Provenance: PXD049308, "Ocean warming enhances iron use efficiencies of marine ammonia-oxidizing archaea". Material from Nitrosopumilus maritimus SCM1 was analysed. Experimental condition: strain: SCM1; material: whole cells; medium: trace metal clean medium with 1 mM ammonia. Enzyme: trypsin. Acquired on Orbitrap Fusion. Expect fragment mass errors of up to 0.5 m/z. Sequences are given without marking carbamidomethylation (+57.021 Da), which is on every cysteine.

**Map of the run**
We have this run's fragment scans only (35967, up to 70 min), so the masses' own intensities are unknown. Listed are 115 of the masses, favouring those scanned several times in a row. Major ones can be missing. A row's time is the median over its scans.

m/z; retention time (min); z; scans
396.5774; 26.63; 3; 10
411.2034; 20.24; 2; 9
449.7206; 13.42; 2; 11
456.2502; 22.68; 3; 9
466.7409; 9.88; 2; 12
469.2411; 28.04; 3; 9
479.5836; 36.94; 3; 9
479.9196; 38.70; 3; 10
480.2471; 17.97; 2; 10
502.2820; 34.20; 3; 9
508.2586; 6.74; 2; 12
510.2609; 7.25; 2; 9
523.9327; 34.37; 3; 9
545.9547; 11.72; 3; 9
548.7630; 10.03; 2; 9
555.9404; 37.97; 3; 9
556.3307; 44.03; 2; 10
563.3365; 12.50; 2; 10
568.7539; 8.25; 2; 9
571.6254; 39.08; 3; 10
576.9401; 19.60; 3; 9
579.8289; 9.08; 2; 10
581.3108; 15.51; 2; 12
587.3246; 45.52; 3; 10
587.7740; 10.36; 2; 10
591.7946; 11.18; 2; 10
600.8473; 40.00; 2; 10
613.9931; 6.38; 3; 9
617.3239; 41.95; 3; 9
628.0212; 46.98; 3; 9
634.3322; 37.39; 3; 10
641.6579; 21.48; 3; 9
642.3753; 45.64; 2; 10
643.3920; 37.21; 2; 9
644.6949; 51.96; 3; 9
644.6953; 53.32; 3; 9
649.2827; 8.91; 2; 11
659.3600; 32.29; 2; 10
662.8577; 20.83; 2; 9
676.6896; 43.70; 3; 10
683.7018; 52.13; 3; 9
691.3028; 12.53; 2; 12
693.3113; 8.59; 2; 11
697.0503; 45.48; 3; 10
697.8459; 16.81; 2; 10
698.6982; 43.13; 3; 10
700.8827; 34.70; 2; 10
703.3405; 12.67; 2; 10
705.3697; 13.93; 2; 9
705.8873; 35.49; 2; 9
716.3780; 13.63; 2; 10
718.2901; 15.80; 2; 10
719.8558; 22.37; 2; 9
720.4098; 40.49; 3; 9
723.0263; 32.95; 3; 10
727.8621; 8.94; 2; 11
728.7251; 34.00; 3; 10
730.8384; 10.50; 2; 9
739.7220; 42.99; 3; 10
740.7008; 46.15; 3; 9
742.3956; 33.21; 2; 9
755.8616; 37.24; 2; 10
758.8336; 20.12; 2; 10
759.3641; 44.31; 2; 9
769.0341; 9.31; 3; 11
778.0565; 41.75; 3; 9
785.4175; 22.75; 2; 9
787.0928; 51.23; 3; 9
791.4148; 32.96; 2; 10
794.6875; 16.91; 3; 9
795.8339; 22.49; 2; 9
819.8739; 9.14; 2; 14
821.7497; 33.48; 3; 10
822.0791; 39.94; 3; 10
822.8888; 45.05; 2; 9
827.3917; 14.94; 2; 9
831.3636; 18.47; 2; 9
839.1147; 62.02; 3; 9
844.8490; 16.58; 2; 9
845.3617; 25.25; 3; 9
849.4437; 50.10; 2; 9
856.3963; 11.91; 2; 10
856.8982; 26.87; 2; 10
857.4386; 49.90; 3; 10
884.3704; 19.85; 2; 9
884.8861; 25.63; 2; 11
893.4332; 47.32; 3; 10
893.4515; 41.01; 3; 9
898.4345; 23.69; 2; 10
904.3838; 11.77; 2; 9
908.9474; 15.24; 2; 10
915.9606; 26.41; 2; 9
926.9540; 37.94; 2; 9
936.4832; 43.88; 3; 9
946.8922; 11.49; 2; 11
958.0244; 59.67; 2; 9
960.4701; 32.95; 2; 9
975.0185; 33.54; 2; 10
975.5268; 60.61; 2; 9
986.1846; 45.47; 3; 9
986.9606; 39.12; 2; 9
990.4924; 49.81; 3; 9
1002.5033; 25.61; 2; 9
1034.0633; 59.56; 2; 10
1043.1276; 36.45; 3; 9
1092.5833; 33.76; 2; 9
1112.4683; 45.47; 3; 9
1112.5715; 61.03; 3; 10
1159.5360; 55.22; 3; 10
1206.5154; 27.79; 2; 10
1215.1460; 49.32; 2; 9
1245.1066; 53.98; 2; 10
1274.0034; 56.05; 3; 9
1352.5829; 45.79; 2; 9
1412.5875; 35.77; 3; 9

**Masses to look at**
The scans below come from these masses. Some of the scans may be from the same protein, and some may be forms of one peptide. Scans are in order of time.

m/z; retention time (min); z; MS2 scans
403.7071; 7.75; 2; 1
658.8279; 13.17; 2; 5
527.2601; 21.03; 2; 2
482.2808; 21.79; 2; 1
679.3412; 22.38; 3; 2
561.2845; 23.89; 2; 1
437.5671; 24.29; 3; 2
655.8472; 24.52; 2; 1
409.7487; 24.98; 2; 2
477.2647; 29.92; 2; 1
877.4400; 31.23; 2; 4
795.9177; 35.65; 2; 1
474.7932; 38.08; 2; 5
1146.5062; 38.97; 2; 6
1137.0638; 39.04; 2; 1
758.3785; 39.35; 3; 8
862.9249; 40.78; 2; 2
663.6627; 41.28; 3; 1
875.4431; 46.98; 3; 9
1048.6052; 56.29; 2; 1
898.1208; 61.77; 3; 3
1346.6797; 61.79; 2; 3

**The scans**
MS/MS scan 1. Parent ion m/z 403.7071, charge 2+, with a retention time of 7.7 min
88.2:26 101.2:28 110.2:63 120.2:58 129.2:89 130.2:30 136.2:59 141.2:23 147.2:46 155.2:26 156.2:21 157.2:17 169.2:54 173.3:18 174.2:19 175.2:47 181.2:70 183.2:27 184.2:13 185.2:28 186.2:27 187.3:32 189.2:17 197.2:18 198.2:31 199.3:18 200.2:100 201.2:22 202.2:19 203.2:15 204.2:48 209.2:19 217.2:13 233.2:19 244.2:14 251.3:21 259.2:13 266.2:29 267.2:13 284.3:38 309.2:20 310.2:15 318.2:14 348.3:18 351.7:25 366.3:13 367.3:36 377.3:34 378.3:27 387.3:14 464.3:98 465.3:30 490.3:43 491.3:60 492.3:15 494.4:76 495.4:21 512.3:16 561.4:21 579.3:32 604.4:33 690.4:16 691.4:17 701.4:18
What it could be:
#1 NIDPYGK, 0.99
Annotated peaks: y1-18 at 129.2, immonium Y at 136.2, y1 at 147.2, a2 at 200.2, y2 at 204.2, y3 at 367.3, y4 at 464.3, y4+i at 465.3, y5-18 at 561.4, y5 at 579.3

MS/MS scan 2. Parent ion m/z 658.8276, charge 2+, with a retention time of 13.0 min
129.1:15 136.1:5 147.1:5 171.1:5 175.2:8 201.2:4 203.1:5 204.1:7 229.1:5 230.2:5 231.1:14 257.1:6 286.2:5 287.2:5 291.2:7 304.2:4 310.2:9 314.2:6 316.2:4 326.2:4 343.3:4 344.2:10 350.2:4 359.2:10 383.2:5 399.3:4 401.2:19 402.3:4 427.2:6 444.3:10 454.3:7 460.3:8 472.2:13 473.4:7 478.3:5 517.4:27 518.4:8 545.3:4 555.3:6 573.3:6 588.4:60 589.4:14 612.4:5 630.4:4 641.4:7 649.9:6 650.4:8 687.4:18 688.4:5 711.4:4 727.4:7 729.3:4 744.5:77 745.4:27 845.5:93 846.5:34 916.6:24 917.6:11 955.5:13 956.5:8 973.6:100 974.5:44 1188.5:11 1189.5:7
What it could be:
#1 DDIGATGVAGGVER, 0.99
Annotated peaks: y1 at 175.2, a2 at 203.1, b2 at 231.1, y2-18 at 286.2, y2 at 304.2, a3 at 316.2, b3-18 at 326.2, b3 at 344.2, b4-18 at 383.2, b4 at 401.2, b4+i at 402.3, a5 at 444.3, b5-18 at 454.3, y4 at 460.3, b5 at 472.2, y5 at 517.4, y5+i at 518.4, a6 at 545.3, b6-18 at 555.3, b6 at 573.3, y6 at 588.4, y6+i at 589.4, b7-18 at 612.4, b7 at 630.4, parent-18^2 at 649.9, y7 at 687.4, y7+i at 688.4, b8-18 at 711.4, y8-17 at 727.4, b8 at 729.3, y8 at 744.5, y8+i at 745.4, y9 at 845.5, y9+i at 846.5, y10 at 916.6, y10+i at 917.6, y11-18 at 955.5, y11 at 973.6, y11+i at 974.5

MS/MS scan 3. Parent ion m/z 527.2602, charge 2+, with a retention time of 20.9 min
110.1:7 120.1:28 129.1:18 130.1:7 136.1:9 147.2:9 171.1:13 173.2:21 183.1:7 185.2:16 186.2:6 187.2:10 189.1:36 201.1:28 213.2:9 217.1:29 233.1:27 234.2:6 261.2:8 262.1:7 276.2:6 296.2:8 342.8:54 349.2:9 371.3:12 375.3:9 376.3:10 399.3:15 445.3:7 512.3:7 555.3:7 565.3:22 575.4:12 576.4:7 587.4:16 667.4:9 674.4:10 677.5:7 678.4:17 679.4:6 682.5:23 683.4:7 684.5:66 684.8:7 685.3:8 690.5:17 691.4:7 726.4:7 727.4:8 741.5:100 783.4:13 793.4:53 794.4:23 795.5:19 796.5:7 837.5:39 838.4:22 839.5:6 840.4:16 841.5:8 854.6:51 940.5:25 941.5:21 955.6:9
What it could be:
#1 IFDITDSDK, 0.90
Annotated peaks: immonium F at 120.1, y1-18 at 129.1, y1 at 147.2, a2 at 233.1, b2 at 261.2, y3 at 349.2, b3 at 376.3, y5 at 565.3, a6 at 677.5, y6 at 678.4, y6+i at 679.4, y7 at 793.4, y7+i at 794.4, y8 at 940.5

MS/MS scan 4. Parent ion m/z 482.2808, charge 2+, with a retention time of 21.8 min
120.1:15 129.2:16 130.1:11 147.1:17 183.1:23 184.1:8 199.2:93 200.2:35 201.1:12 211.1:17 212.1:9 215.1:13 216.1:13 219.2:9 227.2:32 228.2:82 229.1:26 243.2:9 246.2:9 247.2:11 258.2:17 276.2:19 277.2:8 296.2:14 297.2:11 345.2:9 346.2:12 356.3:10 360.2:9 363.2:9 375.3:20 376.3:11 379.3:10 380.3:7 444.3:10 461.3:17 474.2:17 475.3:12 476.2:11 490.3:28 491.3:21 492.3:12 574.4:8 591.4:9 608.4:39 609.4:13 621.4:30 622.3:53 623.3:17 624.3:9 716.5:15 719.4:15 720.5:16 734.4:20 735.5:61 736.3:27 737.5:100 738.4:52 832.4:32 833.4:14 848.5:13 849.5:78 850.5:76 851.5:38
What it could be:
#1 ILEFSQVK, 0.99
Annotated peaks: immonium F at 120.1, y1-18 at 129.2, y1 at 147.1, a2 at 199.2, b2 at 227.2, y2-18 at 228.2, y2 at 246.2, b3 at 356.3, y4 at 461.3, y5-17 at 591.4, y5 at 608.4, y5+i at 609.4, y6-18 at 719.4, y6 at 737.5, y6+i at 738.4, y7 at 850.5, y7+i at 851.5

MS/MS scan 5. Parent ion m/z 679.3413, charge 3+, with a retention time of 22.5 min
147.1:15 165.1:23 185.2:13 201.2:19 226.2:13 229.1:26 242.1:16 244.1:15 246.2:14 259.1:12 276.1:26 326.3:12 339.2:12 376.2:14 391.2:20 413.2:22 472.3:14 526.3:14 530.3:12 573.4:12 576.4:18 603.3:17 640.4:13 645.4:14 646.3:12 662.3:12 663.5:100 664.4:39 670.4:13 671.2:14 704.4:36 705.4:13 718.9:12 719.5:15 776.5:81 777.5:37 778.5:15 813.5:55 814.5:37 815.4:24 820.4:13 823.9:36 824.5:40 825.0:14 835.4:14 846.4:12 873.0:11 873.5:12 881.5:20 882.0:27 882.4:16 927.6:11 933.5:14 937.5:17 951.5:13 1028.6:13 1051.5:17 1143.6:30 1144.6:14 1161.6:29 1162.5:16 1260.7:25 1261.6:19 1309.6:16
What it could be:
#1 LDVDKDASDDSVISSIQTK, 0.90
Annotated peaks: y1 at 147.1, a2 at 201.2, b2 at 229.1, y3 at 376.2, y4-17 at 472.3, y5 at 576.4, y12^2 at 640.4, y6-18 at 645.4, y6 at 663.5, y6+i at 664.4, y7 at 776.5, y7+i at 777.5, b11 at 1161.6, b11+i at 1162.5, b12 at 1260.7, b12+i at 1261.6

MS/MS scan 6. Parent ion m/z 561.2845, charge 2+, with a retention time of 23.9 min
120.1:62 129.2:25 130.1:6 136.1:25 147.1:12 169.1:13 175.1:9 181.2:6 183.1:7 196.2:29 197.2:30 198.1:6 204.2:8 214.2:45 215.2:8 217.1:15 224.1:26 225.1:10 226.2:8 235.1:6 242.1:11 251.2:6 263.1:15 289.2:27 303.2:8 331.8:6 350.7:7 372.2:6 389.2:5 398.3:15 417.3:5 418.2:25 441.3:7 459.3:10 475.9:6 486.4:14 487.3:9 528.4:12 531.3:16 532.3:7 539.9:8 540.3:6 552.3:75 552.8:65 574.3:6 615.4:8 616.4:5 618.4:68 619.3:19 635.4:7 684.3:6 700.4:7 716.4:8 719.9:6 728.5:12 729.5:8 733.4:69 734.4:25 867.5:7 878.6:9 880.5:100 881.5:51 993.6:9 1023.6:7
What it could be:
#1 QLFDSLENR, 0.99
Annotated peaks: immonium F at 120.1, y1 at 175.1, a2 at 214.2, b2-18 at 224.1, b2 at 242.1, y2 at 289.2, b3-17 at 372.2, b3 at 389.2, y3 at 418.2, b4-18 at 486.4, y4 at 531.3, y4+i at 532.3, parent-18^2 at 552.3, b5-17 at 574.3, y5 at 618.4, y5+i at 619.3, y6-17 at 716.4, y6 at 733.4, y6+i at 734.4, y7 at 880.5, y7+i at 881.5, y8 at 993.6

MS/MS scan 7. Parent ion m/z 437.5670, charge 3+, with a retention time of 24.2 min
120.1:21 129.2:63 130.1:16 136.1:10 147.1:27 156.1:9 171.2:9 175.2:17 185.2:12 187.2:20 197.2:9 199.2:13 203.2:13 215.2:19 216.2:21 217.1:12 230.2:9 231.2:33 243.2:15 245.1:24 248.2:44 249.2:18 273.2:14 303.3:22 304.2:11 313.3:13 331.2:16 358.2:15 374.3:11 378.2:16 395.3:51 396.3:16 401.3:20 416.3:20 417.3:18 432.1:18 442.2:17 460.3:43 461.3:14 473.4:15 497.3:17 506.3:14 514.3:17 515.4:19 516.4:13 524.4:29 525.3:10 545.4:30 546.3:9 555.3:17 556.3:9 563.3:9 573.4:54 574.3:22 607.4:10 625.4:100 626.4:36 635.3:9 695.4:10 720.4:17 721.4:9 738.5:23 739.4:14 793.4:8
What it could be:
#1 SKDEILTEFTK, 0.99
Annotated peaks: immonium F at 120.1, y1-18 at 129.2, y1 at 147.1, b2-17 at 199.2, b2 at 216.2, y2-18 at 230.2, y2 at 248.2, a3 at 303.3, y5^2 or b3-18 at 313.3, b3 at 331.2, y3-17 at 378.2, y3 at 395.3, y3+i at 396.3, b4-18 at 442.2, b4 at 460.3, b4+i at 461.3, y4-18 at 506.3, y4 at 524.4, y4+i at 525.3, b5-18 at 555.3, b5 at 573.4, b5+i at 574.3, y5 at 625.4, y5+i at 626.4, y6 at 738.5, y6+i at 739.4

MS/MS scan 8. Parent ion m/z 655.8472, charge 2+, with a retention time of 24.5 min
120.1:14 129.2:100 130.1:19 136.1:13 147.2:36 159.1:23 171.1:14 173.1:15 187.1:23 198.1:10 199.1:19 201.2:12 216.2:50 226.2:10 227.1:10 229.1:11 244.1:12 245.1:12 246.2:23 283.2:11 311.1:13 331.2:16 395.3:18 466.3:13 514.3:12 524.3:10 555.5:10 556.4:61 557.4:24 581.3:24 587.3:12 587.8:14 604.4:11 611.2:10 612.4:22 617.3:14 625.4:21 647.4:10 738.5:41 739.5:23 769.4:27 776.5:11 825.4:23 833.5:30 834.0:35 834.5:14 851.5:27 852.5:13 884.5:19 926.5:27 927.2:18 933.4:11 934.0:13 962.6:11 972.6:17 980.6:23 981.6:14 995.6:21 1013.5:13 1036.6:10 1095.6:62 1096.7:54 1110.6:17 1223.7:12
The same neutral mass as scan 7, in a different charge state and at about the same time. Recurring here: that scan's b2, b3, y1, y3, y4, y5 and y6.
What it could be:
#1 SKDEILTEFTK, 0.99
Annotated peaks: immonium F at 120.1, y1-18 at 129.2, y1 at 147.2, b2-18 at 198.1, b2-17 at 199.1, b2 at 216.2, b3 at 331.2, y3 at 395.3, y4 at 524.3, y10^2 at 612.4, y5 at 625.4, y6 at 738.5, y6+i at 739.5, b7-18 at 769.4, y7-18 at 833.5, y7 at 851.5, y7+i at 852.5, y8-18 at 962.6, y8 at 980.6, y8+i at 981.6, y9 at 1095.6, y9+i at 1096.7, y10 at 1223.7

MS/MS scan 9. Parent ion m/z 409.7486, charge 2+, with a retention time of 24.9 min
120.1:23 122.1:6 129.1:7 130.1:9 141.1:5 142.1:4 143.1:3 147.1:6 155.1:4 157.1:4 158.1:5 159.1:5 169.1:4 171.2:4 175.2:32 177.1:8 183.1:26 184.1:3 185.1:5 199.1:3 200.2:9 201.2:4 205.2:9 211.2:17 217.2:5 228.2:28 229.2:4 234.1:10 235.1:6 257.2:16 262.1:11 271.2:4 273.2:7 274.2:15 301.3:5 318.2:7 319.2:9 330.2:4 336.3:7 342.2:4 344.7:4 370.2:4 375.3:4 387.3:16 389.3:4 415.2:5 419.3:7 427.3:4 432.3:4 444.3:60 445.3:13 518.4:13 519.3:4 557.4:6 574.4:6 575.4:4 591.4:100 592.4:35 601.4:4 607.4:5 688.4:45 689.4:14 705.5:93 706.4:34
What it could be:
#1 INFGIVR, 0.99
Annotated peaks: immonium F at 120.1, y1-18 at 157.1, y1-17 at 158.1, y1 at 175.2, a2 at 200.2, b2-17 at 211.2, b2 at 228.2, y2-17 at 257.2, y2 at 274.2, b3 at 375.3, y3 at 387.3, b4-17 at 415.2, y4-17 at 427.3, b4 at 432.3, y4 at 444.3, y4+i at 445.3, y5-17 at 574.4, y5 at 591.4, y5+i at 592.4, y6-17 at 688.4, y6-17+i at 689.4, y6 at 705.5, y6+i at 706.4

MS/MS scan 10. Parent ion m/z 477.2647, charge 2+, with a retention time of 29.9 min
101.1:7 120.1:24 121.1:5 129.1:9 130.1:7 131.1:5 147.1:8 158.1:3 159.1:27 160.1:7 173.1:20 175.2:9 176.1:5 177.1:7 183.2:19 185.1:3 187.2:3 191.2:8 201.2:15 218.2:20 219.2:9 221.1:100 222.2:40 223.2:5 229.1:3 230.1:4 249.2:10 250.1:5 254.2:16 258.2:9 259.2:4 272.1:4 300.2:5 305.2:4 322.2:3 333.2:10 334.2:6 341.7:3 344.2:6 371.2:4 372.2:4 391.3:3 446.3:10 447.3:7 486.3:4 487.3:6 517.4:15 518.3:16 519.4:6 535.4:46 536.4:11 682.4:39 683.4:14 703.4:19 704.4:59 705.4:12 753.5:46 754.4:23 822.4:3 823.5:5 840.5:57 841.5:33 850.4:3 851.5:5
What it could be:
#1 ISAFGGVFR, 0.99
Annotated peaks: immonium F at 120.1, y1-17 at 158.1, a2 at 173.1, y1 at 175.2, b2-18 at 183.2, b2 at 201.2, b3-18 at 254.2, b3 at 272.1, y2-17 at 305.2, y2 at 322.2, y6^2 at 341.7, a4 at 391.3, y5-18 at 517.4, y5-17 at 518.3, y5-17+i at 519.4, y5 at 535.4, y5+i at 536.4, y6 at 682.4, y6+i at 683.4, y7 at 753.5, y7+i at 754.4, y8-18 at 822.4, y8-17 at 823.5, y8 at 840.5, y8+i at 841.5

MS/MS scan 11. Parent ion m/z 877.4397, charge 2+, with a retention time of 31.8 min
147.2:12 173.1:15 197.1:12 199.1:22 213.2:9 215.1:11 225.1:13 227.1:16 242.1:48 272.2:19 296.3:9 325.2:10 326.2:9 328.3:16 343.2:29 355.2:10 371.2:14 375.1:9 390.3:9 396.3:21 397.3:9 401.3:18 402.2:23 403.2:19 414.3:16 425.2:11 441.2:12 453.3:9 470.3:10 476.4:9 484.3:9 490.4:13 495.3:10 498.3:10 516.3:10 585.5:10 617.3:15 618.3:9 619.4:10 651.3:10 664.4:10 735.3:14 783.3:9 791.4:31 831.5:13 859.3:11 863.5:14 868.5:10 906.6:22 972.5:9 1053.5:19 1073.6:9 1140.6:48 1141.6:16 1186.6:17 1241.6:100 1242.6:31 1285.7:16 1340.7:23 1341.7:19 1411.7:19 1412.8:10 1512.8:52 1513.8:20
What it could be:
#1 LQTAVTSFDGDEVMIK, 0.99
Annotated peaks: y1 at 147.2, b2-17 at 225.1, b2 at 242.1, b3-18 at 325.2, b3 at 343.2, b4-18 at 396.3, b4 at 414.3, y4 at 490.4, b5-18 at 495.3, y5 at 619.4, y7 at 791.4, b8-17 at 831.5, parent-18^2 at 868.5, y8 at 906.6, y9 at 1053.5, y10 at 1140.6, y10+i at 1141.6, y11 at 1241.6, y11+i at 1242.6, y12 at 1340.7, y12+i at 1341.7, y13 at 1411.7, y13+i at 1412.8, y14 at 1512.8, y14+i at 1513.8

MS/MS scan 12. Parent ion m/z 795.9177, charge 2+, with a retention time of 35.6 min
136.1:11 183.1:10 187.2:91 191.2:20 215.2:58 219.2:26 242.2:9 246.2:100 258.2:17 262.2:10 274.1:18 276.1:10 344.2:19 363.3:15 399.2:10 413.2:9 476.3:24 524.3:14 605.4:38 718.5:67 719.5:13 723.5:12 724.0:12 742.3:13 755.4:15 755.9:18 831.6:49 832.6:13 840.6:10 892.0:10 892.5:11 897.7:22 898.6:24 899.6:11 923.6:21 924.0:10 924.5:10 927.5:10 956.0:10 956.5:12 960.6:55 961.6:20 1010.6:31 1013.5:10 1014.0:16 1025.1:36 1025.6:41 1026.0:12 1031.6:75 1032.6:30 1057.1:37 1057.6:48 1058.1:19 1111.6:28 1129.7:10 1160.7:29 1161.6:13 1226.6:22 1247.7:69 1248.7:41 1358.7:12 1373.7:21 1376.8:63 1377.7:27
What it could be:
#1 TLESEAEIIELTSR, 0.99
Annotated peaks: a2 at 187.2, b2 at 215.2, y2 at 262.2, b3 at 344.2, y3 at 363.3, b4-18 at 413.2, y4 at 476.3, y5 at 605.4, y6 at 718.5, y6+i at 719.5, b7-18 at 742.3, y7 at 831.6, y7+i at 832.6, y8 at 960.6, y8+i at 961.6, y9 at 1031.6, y9+i at 1032.6, y10 at 1160.7, y10+i at 1161.6, y11 at 1247.7, y11+i at 1248.7, y12-18 at 1358.7, y12 at 1376.8, y12+i at 1377.7

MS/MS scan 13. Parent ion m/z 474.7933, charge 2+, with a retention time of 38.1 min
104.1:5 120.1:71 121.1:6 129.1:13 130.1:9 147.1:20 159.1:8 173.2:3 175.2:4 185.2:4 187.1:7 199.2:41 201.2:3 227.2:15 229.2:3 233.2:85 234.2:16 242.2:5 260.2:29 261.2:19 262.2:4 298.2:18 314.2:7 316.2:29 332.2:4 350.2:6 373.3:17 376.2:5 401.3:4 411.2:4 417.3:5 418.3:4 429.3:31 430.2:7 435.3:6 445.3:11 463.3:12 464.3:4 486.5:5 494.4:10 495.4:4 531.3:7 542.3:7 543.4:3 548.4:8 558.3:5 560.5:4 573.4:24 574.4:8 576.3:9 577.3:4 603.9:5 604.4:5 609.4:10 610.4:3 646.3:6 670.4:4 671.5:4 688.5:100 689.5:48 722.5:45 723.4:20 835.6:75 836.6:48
What it could be:
#1 LFDSLLLK, 0.99
Annotated peaks: immonium F at 120.1, y1-18 at 129.1, y1 at 147.1, a2 at 233.2, y2-18 at 242.2, y2 at 260.2, b2 at 261.2, y3 at 373.3, b3 at 376.2, a4 at 435.3, b4-18 at 445.3, b4 at 463.3, b4+i at 464.3, y4 at 486.5, a5 at 548.4, b5-18 at 558.3, y5 at 573.4, y5+i at 574.4, b5 at 576.3, b5+i at 577.3, y6-18 at 670.4, y6 at 688.5, y7 at 835.6, y7+i at 836.6

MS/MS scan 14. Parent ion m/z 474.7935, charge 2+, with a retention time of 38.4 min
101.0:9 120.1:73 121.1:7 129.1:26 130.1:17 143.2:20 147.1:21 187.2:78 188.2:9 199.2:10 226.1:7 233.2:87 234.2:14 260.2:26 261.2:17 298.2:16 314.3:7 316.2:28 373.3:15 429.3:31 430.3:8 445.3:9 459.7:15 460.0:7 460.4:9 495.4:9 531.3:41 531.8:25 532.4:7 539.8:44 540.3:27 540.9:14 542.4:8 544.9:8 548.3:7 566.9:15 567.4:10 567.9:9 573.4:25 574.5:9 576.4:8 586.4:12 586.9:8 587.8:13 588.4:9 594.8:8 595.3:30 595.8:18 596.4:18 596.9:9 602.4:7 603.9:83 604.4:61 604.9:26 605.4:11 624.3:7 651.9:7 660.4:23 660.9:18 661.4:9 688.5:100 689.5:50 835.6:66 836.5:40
The same precursor as scan 13 and at about the same time. Shared peaks include that scan's b2, b5, y1, y2, y3, y5, y6 and y7.
What it could be:
#1 LFDSLLLK, 0.99
Annotated peaks: immonium F at 120.1, y1-18 at 129.1, y1 at 147.1, a2 at 233.2, y2 at 260.2, b2 at 261.2, y3 at 373.3, b4-18 at 445.3, a5 at 548.3, y5 at 573.4, y5+i at 574.5, b5 at 576.4, y6 at 688.5, y7 at 835.6, y7+i at 836.5

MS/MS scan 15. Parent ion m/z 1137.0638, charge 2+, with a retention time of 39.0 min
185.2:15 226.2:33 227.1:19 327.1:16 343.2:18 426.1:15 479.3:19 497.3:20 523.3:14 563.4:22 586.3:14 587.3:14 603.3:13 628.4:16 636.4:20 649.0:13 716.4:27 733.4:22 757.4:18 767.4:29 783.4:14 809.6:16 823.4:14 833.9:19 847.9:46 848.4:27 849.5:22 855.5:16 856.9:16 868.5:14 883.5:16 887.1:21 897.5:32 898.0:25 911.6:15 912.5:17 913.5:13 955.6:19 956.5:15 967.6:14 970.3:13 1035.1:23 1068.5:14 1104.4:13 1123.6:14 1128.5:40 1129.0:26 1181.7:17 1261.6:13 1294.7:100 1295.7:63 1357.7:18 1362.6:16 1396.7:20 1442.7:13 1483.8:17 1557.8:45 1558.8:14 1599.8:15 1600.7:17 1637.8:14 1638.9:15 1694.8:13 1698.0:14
What it could be:
#1 IGLTHNFGATGASCAVHVFQSV, 0.90
Annotated peaks: b6 at 636.4, y6 at 716.4, b7 at 783.4, b8-17 at 823.4, b17^2 at 847.9, y8-18 at 868.5, a9 at 883.5, b18^2 at 897.5, b9 at 911.6, b20^2 at 1035.1, b12-17 at 1123.6, parent-18^2 at 1128.5, y12 at 1261.6, y13 at 1362.6, b16 at 1557.8, b16+i at 1558.8, y16 at 1637.8, y16+i at 1638.9, b17 at 1694.8

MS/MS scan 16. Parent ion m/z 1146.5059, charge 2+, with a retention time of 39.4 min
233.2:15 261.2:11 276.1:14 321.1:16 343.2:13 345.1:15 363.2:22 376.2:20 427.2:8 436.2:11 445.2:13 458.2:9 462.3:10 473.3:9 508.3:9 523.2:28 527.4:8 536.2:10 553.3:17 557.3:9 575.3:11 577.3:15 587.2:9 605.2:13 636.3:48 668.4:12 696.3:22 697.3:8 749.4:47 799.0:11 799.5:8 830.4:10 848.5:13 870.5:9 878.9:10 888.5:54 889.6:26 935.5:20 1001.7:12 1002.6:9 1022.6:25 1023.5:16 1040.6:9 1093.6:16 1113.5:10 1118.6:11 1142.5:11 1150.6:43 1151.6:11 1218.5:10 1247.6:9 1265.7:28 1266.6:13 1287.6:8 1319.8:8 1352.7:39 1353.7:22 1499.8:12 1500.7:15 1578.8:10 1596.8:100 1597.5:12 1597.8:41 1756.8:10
What it could be:
#1 LFDCCPFSDGASSVILCSEK, 0.99
Annotated peaks: a2 at 233.2, b2 at 261.2, y2 at 276.1, y3 at 363.2, b3 at 376.2, a4 at 508.3, y4 at 523.2, b4 at 536.2, y5 at 636.3, b5 at 696.3, b5+i at 697.3, y6 at 749.4, y15^2 at 799.0, y7-18 at 830.4, y7 at 848.5, y16^2 at 878.9, y8 at 935.5, y9 at 1022.6, y9+i at 1023.5, y10 at 1093.6, b9 at 1142.5, y11 at 1150.6, y11+i at 1151.6, y12-18 at 1247.6, y12 at 1265.7, y12+i at 1266.6, y13 at 1352.7, y13+i at 1353.7, y14 at 1499.8, y15-18 at 1578.8, y15 at 1596.8, y16 at 1756.8

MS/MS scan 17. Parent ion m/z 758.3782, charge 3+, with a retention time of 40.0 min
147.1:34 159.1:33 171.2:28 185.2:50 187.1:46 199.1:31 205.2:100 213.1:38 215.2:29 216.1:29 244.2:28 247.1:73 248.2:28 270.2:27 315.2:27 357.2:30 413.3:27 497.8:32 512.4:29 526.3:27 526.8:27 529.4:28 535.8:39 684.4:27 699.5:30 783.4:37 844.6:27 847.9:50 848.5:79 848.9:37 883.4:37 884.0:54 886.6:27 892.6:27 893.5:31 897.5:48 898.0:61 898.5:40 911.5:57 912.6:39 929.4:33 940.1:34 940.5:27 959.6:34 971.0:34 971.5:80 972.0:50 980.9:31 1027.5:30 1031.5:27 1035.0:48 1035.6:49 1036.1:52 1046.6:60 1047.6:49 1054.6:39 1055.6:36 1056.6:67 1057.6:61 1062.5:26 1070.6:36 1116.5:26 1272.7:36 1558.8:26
The same neutral mass as scan 15, at another charge. Shared peaks include that scan's b7, b9, b17^2, b18^2 and b20^2.
What it could be:
#1 IGLTHNFGATGASCAVHVFQSV, 0.90
Annotated peaks: b2 at 171.2, y2 at 205.2, y3-18 at 315.2, a4 at 357.2, b11-18^2 at 526.3, y6-17 at 699.5, b7 at 783.4, b17^2 at 847.9, y8 at 886.6, b9-18 at 893.5, b18^2 at 897.5, b9 at 911.5, b9+i at 912.6, b19^2 at 971.0, b20^2 at 1035.0, y9 at 1046.6, y9+i at 1047.6, y10-17 at 1116.5

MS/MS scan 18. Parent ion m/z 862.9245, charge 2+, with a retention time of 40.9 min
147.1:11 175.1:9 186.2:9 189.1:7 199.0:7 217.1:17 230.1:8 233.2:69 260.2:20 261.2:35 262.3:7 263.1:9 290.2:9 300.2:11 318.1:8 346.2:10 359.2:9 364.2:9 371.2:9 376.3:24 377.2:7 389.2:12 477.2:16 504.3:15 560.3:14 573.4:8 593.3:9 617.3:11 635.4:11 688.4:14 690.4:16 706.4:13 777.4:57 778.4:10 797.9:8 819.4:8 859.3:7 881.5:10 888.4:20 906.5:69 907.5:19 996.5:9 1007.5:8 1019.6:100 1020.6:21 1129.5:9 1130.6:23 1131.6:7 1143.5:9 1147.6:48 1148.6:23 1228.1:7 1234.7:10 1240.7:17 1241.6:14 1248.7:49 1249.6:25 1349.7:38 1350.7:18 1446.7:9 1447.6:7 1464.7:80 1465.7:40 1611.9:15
What it could be:
#1 IFDTTQLESWDELK, 0.99
Annotated peaks: y1 at 147.1, a2 at 233.2, y2 at 260.2, b2 at 261.2, b3-17 at 359.2, y3-18 at 371.2, b3 at 376.3, b3+i at 377.2, y3 at 389.2, b4 at 477.2, y4 at 504.3, b5-18 at 560.3, b6-18 at 688.4, y5 at 690.4, b6 at 706.4, y6 at 777.4, y6+i at 778.4, b7 at 819.4, y7-18 at 888.4, y7 at 906.5, y7+i at 907.5, a9 at 1007.5, y8 at 1019.6, y8+i at 1020.6, y9-18 at 1129.5, y9-17 at 1130.6, y9-17+i at 1131.6, y9 at 1147.6, y9+i at 1148.6, y10 at 1248.7, y10+i at 1249.6, y11 at 1349.7, y11+i at 1350.7, y12-18 at 1446.7, y12 at 1464.7, y13 at 1611.9

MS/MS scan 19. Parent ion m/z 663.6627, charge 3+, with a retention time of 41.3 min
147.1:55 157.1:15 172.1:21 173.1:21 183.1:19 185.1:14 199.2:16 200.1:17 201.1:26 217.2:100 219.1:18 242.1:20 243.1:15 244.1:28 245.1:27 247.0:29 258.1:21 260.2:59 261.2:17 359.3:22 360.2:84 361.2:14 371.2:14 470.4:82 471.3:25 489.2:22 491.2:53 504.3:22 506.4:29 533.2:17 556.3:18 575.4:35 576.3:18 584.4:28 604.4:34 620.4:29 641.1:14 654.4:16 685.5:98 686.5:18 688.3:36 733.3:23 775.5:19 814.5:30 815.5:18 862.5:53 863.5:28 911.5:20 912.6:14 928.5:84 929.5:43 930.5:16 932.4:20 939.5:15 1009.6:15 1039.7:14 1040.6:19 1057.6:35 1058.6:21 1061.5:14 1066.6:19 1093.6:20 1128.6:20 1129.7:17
What it could be:
#1 MIDMLEQAENETNPILK, 0.99
Annotated peaks: y1 at 147.1, a2 at 217.2, y2 at 260.2, b3 at 360.2, b3+i at 361.2, y4 at 470.4, y4+i at 471.3, b4 at 491.2, y5 at 584.4, b5 at 604.4, y6 at 685.5, y6+i at 686.5, b6 at 733.3, y7 at 814.5, y8-17 at 911.5, y8-17+i at 912.6, y8 at 928.5, b8 at 932.4, y9 at 1057.6, y9+i at 1058.6, b9 at 1061.5, y10 at 1128.6, y10+i at 1129.7

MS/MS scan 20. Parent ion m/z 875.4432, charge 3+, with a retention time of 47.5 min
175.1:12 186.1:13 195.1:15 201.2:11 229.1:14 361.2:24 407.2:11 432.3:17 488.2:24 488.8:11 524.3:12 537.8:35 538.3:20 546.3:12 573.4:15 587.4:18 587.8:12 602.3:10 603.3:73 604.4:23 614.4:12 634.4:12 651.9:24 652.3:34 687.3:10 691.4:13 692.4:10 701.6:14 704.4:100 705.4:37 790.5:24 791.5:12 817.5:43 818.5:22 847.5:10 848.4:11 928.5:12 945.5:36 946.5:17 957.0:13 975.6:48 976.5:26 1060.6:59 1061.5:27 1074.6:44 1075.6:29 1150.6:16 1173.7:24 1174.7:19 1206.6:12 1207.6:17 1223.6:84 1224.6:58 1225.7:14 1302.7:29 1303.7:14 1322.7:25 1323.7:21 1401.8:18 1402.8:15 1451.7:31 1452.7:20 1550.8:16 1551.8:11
What it could be:
#1 GHPIGATGVGQVVEVYDQLTGNAGER, 0.99
Annotated peaks: y1 at 175.1, b2 at 195.1, y3 at 361.2, y4 at 432.3, b11^2 at 488.2, b12^2 at 537.8, y5 at 546.3, b13^2 at 587.4, y6 at 603.3, y6+i at 604.4, b7 at 634.4, b14^2 at 652.3, y7-17 at 687.3, b8 at 691.4, b15^2 at 701.6, y7 at 704.4, y7+i at 705.4, b9 at 790.5, b9+i at 791.5, y8 at 817.5, y8+i at 818.5, b10 at 847.5, y9-17 at 928.5, y9 at 945.5, y9+i at 946.5, b11 at 975.6, b11+i at 976.5, y10 at 1060.6, y10+i at 1061.5, b12 at 1074.6, b12+i at 1075.6, b13 at 1173.7, b13+i at 1174.7, y11-17 or y24-18^2 at 1206.6, y11 at 1223.6, y11+i at 1224.6, b14 at 1302.7, b14+i at 1303.7, y12 at 1322.7, y12+i at 1323.7, b15 at 1401.8, b15+i at 1402.8, y13 at 1451.7, y13+i at 1452.7, y14 at 1550.8, y14+i at 1551.8

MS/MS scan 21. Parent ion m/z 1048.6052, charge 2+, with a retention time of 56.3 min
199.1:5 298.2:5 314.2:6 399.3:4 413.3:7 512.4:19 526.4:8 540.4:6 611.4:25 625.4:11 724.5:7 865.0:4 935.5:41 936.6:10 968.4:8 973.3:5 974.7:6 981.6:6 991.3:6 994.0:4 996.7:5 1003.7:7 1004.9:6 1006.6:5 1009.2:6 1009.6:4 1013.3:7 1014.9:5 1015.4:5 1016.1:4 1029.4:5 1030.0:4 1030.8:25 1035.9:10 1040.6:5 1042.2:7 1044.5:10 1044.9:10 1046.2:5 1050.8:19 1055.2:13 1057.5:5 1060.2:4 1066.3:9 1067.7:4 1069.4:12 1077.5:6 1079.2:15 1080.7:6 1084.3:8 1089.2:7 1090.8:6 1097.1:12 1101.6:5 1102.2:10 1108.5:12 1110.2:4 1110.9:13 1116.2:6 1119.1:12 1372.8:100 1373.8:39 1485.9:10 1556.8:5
What it could be:
#1 VVVLEALPNILPGFSESLAK, 0.90
Annotated peaks: b2 at 199.1, b3 at 298.2, y3-17 at 314.2, a5 at 512.4, b5 at 540.4, b6 at 611.4, b7 at 724.5, y9 at 935.5, y9+i at 936.6, b10-18 at 1030.8, y13 at 1372.8, y13+i at 1373.8, y14 at 1485.9, y15 at 1556.8

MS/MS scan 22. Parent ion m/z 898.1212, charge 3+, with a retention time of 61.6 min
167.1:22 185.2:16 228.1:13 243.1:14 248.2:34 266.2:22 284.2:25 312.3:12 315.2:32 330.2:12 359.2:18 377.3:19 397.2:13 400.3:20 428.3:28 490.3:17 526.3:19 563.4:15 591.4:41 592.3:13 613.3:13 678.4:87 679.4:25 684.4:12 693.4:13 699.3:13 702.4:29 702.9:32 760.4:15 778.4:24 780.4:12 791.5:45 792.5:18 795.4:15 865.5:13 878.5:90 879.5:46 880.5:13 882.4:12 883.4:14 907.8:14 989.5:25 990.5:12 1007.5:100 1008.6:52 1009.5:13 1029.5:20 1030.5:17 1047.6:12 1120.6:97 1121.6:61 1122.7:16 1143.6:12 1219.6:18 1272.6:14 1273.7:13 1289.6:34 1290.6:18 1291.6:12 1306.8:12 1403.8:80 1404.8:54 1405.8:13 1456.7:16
What it could be:
#1 LSNLYGFSFMEPSVLESLSTLETK, 0.99
Annotated peaks: y2 at 248.2, b3 at 315.2, y3-18 at 359.2, y3 at 377.3, a4 at 400.3, b4 at 428.3, y4 at 490.3, y5 or b5 at 591.4, y6 at 678.4, y6+i at 679.4, y13^2 at 702.9, y7 at 791.5, y7+i at 792.5, b7 at 795.4, b8-17 at 865.5, y8 at 878.5, y8+i at 879.5, b8 at 882.4, b16^2 at 907.8, y9-18 at 989.5, y9-18+i at 990.5, y9 at 1007.5, y9+i at 1008.6, b9 at 1029.5, y10 at 1120.6, y10+i at 1121.6, b10-17 at 1143.6, y11 at 1219.6, b11-17 at 1272.6, b11 at 1289.6, b11+i at 1290.6, y12 at 1306.8, y13 at 1403.8, y13+i at 1404.8, b13-17 at 1456.7

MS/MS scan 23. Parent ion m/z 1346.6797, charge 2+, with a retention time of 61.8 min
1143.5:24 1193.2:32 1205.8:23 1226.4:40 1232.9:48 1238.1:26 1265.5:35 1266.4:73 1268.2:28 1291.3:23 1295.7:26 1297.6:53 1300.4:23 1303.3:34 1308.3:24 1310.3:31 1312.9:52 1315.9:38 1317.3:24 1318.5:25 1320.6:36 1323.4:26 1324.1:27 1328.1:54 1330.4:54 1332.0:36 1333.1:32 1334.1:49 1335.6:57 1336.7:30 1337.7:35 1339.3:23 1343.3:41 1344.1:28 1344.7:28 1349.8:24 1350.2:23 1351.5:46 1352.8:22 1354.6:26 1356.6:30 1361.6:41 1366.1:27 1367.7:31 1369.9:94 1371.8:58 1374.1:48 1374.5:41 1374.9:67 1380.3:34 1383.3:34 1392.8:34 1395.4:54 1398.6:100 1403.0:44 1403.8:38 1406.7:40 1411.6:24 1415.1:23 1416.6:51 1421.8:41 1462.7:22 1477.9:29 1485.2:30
What it could be:
#1 LSNLYGFSFMEPSVLESLSTLETK, 0.60
#2 something unlisted, 0.40
Annotated peaks: b10-17 at 1143.5, parent-18^2 at 1337.7, y13 at 1403.8

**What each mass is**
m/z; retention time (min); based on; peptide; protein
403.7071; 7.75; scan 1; NIDPYGK; NADH:ubiquinone reductase (non-electrogenic) (A9A4Z9)
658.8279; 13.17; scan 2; DDIGATGVAGGVER; Histidine--tRNA ligase (A9A304)
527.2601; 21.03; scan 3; IFDITDSDK; Histidine--tRNA ligase (A9A304)
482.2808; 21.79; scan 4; ILEFSQVK; Histidine--tRNA ligase (A9A304)
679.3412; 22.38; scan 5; LDVDKDASDDSVISSIQTK; NADH:ubiquinone reductase (non-electrogenic) (A9A4Z9)
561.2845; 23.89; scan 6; QLFDSLENR; Histidine--tRNA ligase (A9A304)
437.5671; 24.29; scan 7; SKDEILTEFTK; Histidine--tRNA ligase (A9A304)
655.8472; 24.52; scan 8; SKDEILTEFTK; Histidine--tRNA ligase (A9A304)
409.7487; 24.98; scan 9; INFGIVR; Histidine--tRNA ligase (A9A304)
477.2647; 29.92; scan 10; ISAFGGVFR; Histidine--tRNA ligase (A9A304)
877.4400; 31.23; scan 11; LQTAVTSFDGDEVMIK; NADH:ubiquinone reductase (non-electrogenic) (A9A4Z9)
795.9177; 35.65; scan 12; TLESEAEIIELTSR; Histidine--tRNA ligase (A9A304)
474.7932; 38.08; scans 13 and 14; LFDSLLLK; Histidine--tRNA ligase (A9A304)
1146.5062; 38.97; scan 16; LFDCCPFSDGASSVILCSEK; Propanoyl-CoA C-acyltransferase (A9A649)
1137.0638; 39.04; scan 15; IGLTHNFGATGASCAVHVFQSV; Propanoyl-CoA C-acyltransferase (A9A649)
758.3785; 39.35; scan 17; IGLTHNFGATGASCAVHVFQSV; Propanoyl-CoA C-acyltransferase (A9A649)
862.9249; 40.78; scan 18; IFDTTQLESWDELK; Histidine--tRNA ligase (A9A304)
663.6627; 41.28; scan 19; MIDMLEQAENETNPILK; NADH:ubiquinone reductase (non-electrogenic) (A9A4Z9)
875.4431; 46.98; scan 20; GHPIGATGVGQVVEVYDQLTGNAGER; Propanoyl-CoA C-acyltransferase (A9A649)
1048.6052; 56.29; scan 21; VVVLEALPNILPGFSESLAK; NADH:ubiquinone reductase (non-electrogenic) (A9A4Z9)
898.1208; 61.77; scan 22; LSNLYGFSFMEPSVLESLSTLETK; Histidine--tRNA ligase (A9A304)
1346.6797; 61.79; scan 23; LSNLYGFSFMEPSVLESLSTLETK (uncertain); Histidine--tRNA ligase (A9A304), if the peptide is right

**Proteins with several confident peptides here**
- Scans 1, 5, 11, 19 and 21: 5 peptides of NADH:ubiquinone reductase (non-electrogenic) (Nmar_0008, A9A4Z9). These scans cover residues 84-90, 146-162, 205-224, 239-254 and 256-274 of its 451 residues.
- Scans 2, 3, 4, 6, 7, 8, 9, 10, 12, 13, 14, 18 and 22: 11 peptides of Histidine--tRNA ligase (Nmar_0236, A9A304). These scans cover residues 28-51, 97-105, 129-150, 169-177, 192-202, 213-220, 229-251, 258-264 and 302-315 of its 427 residues. Scan 23 may belong here too.
- Scans 15, 16, 17 and 20: 3 peptides of Propanoyl-CoA C-acyltransferase (Nmar_1631, A9A649). These scans cover residues 206-225, 334-359 and 366-387 of its 387 residues.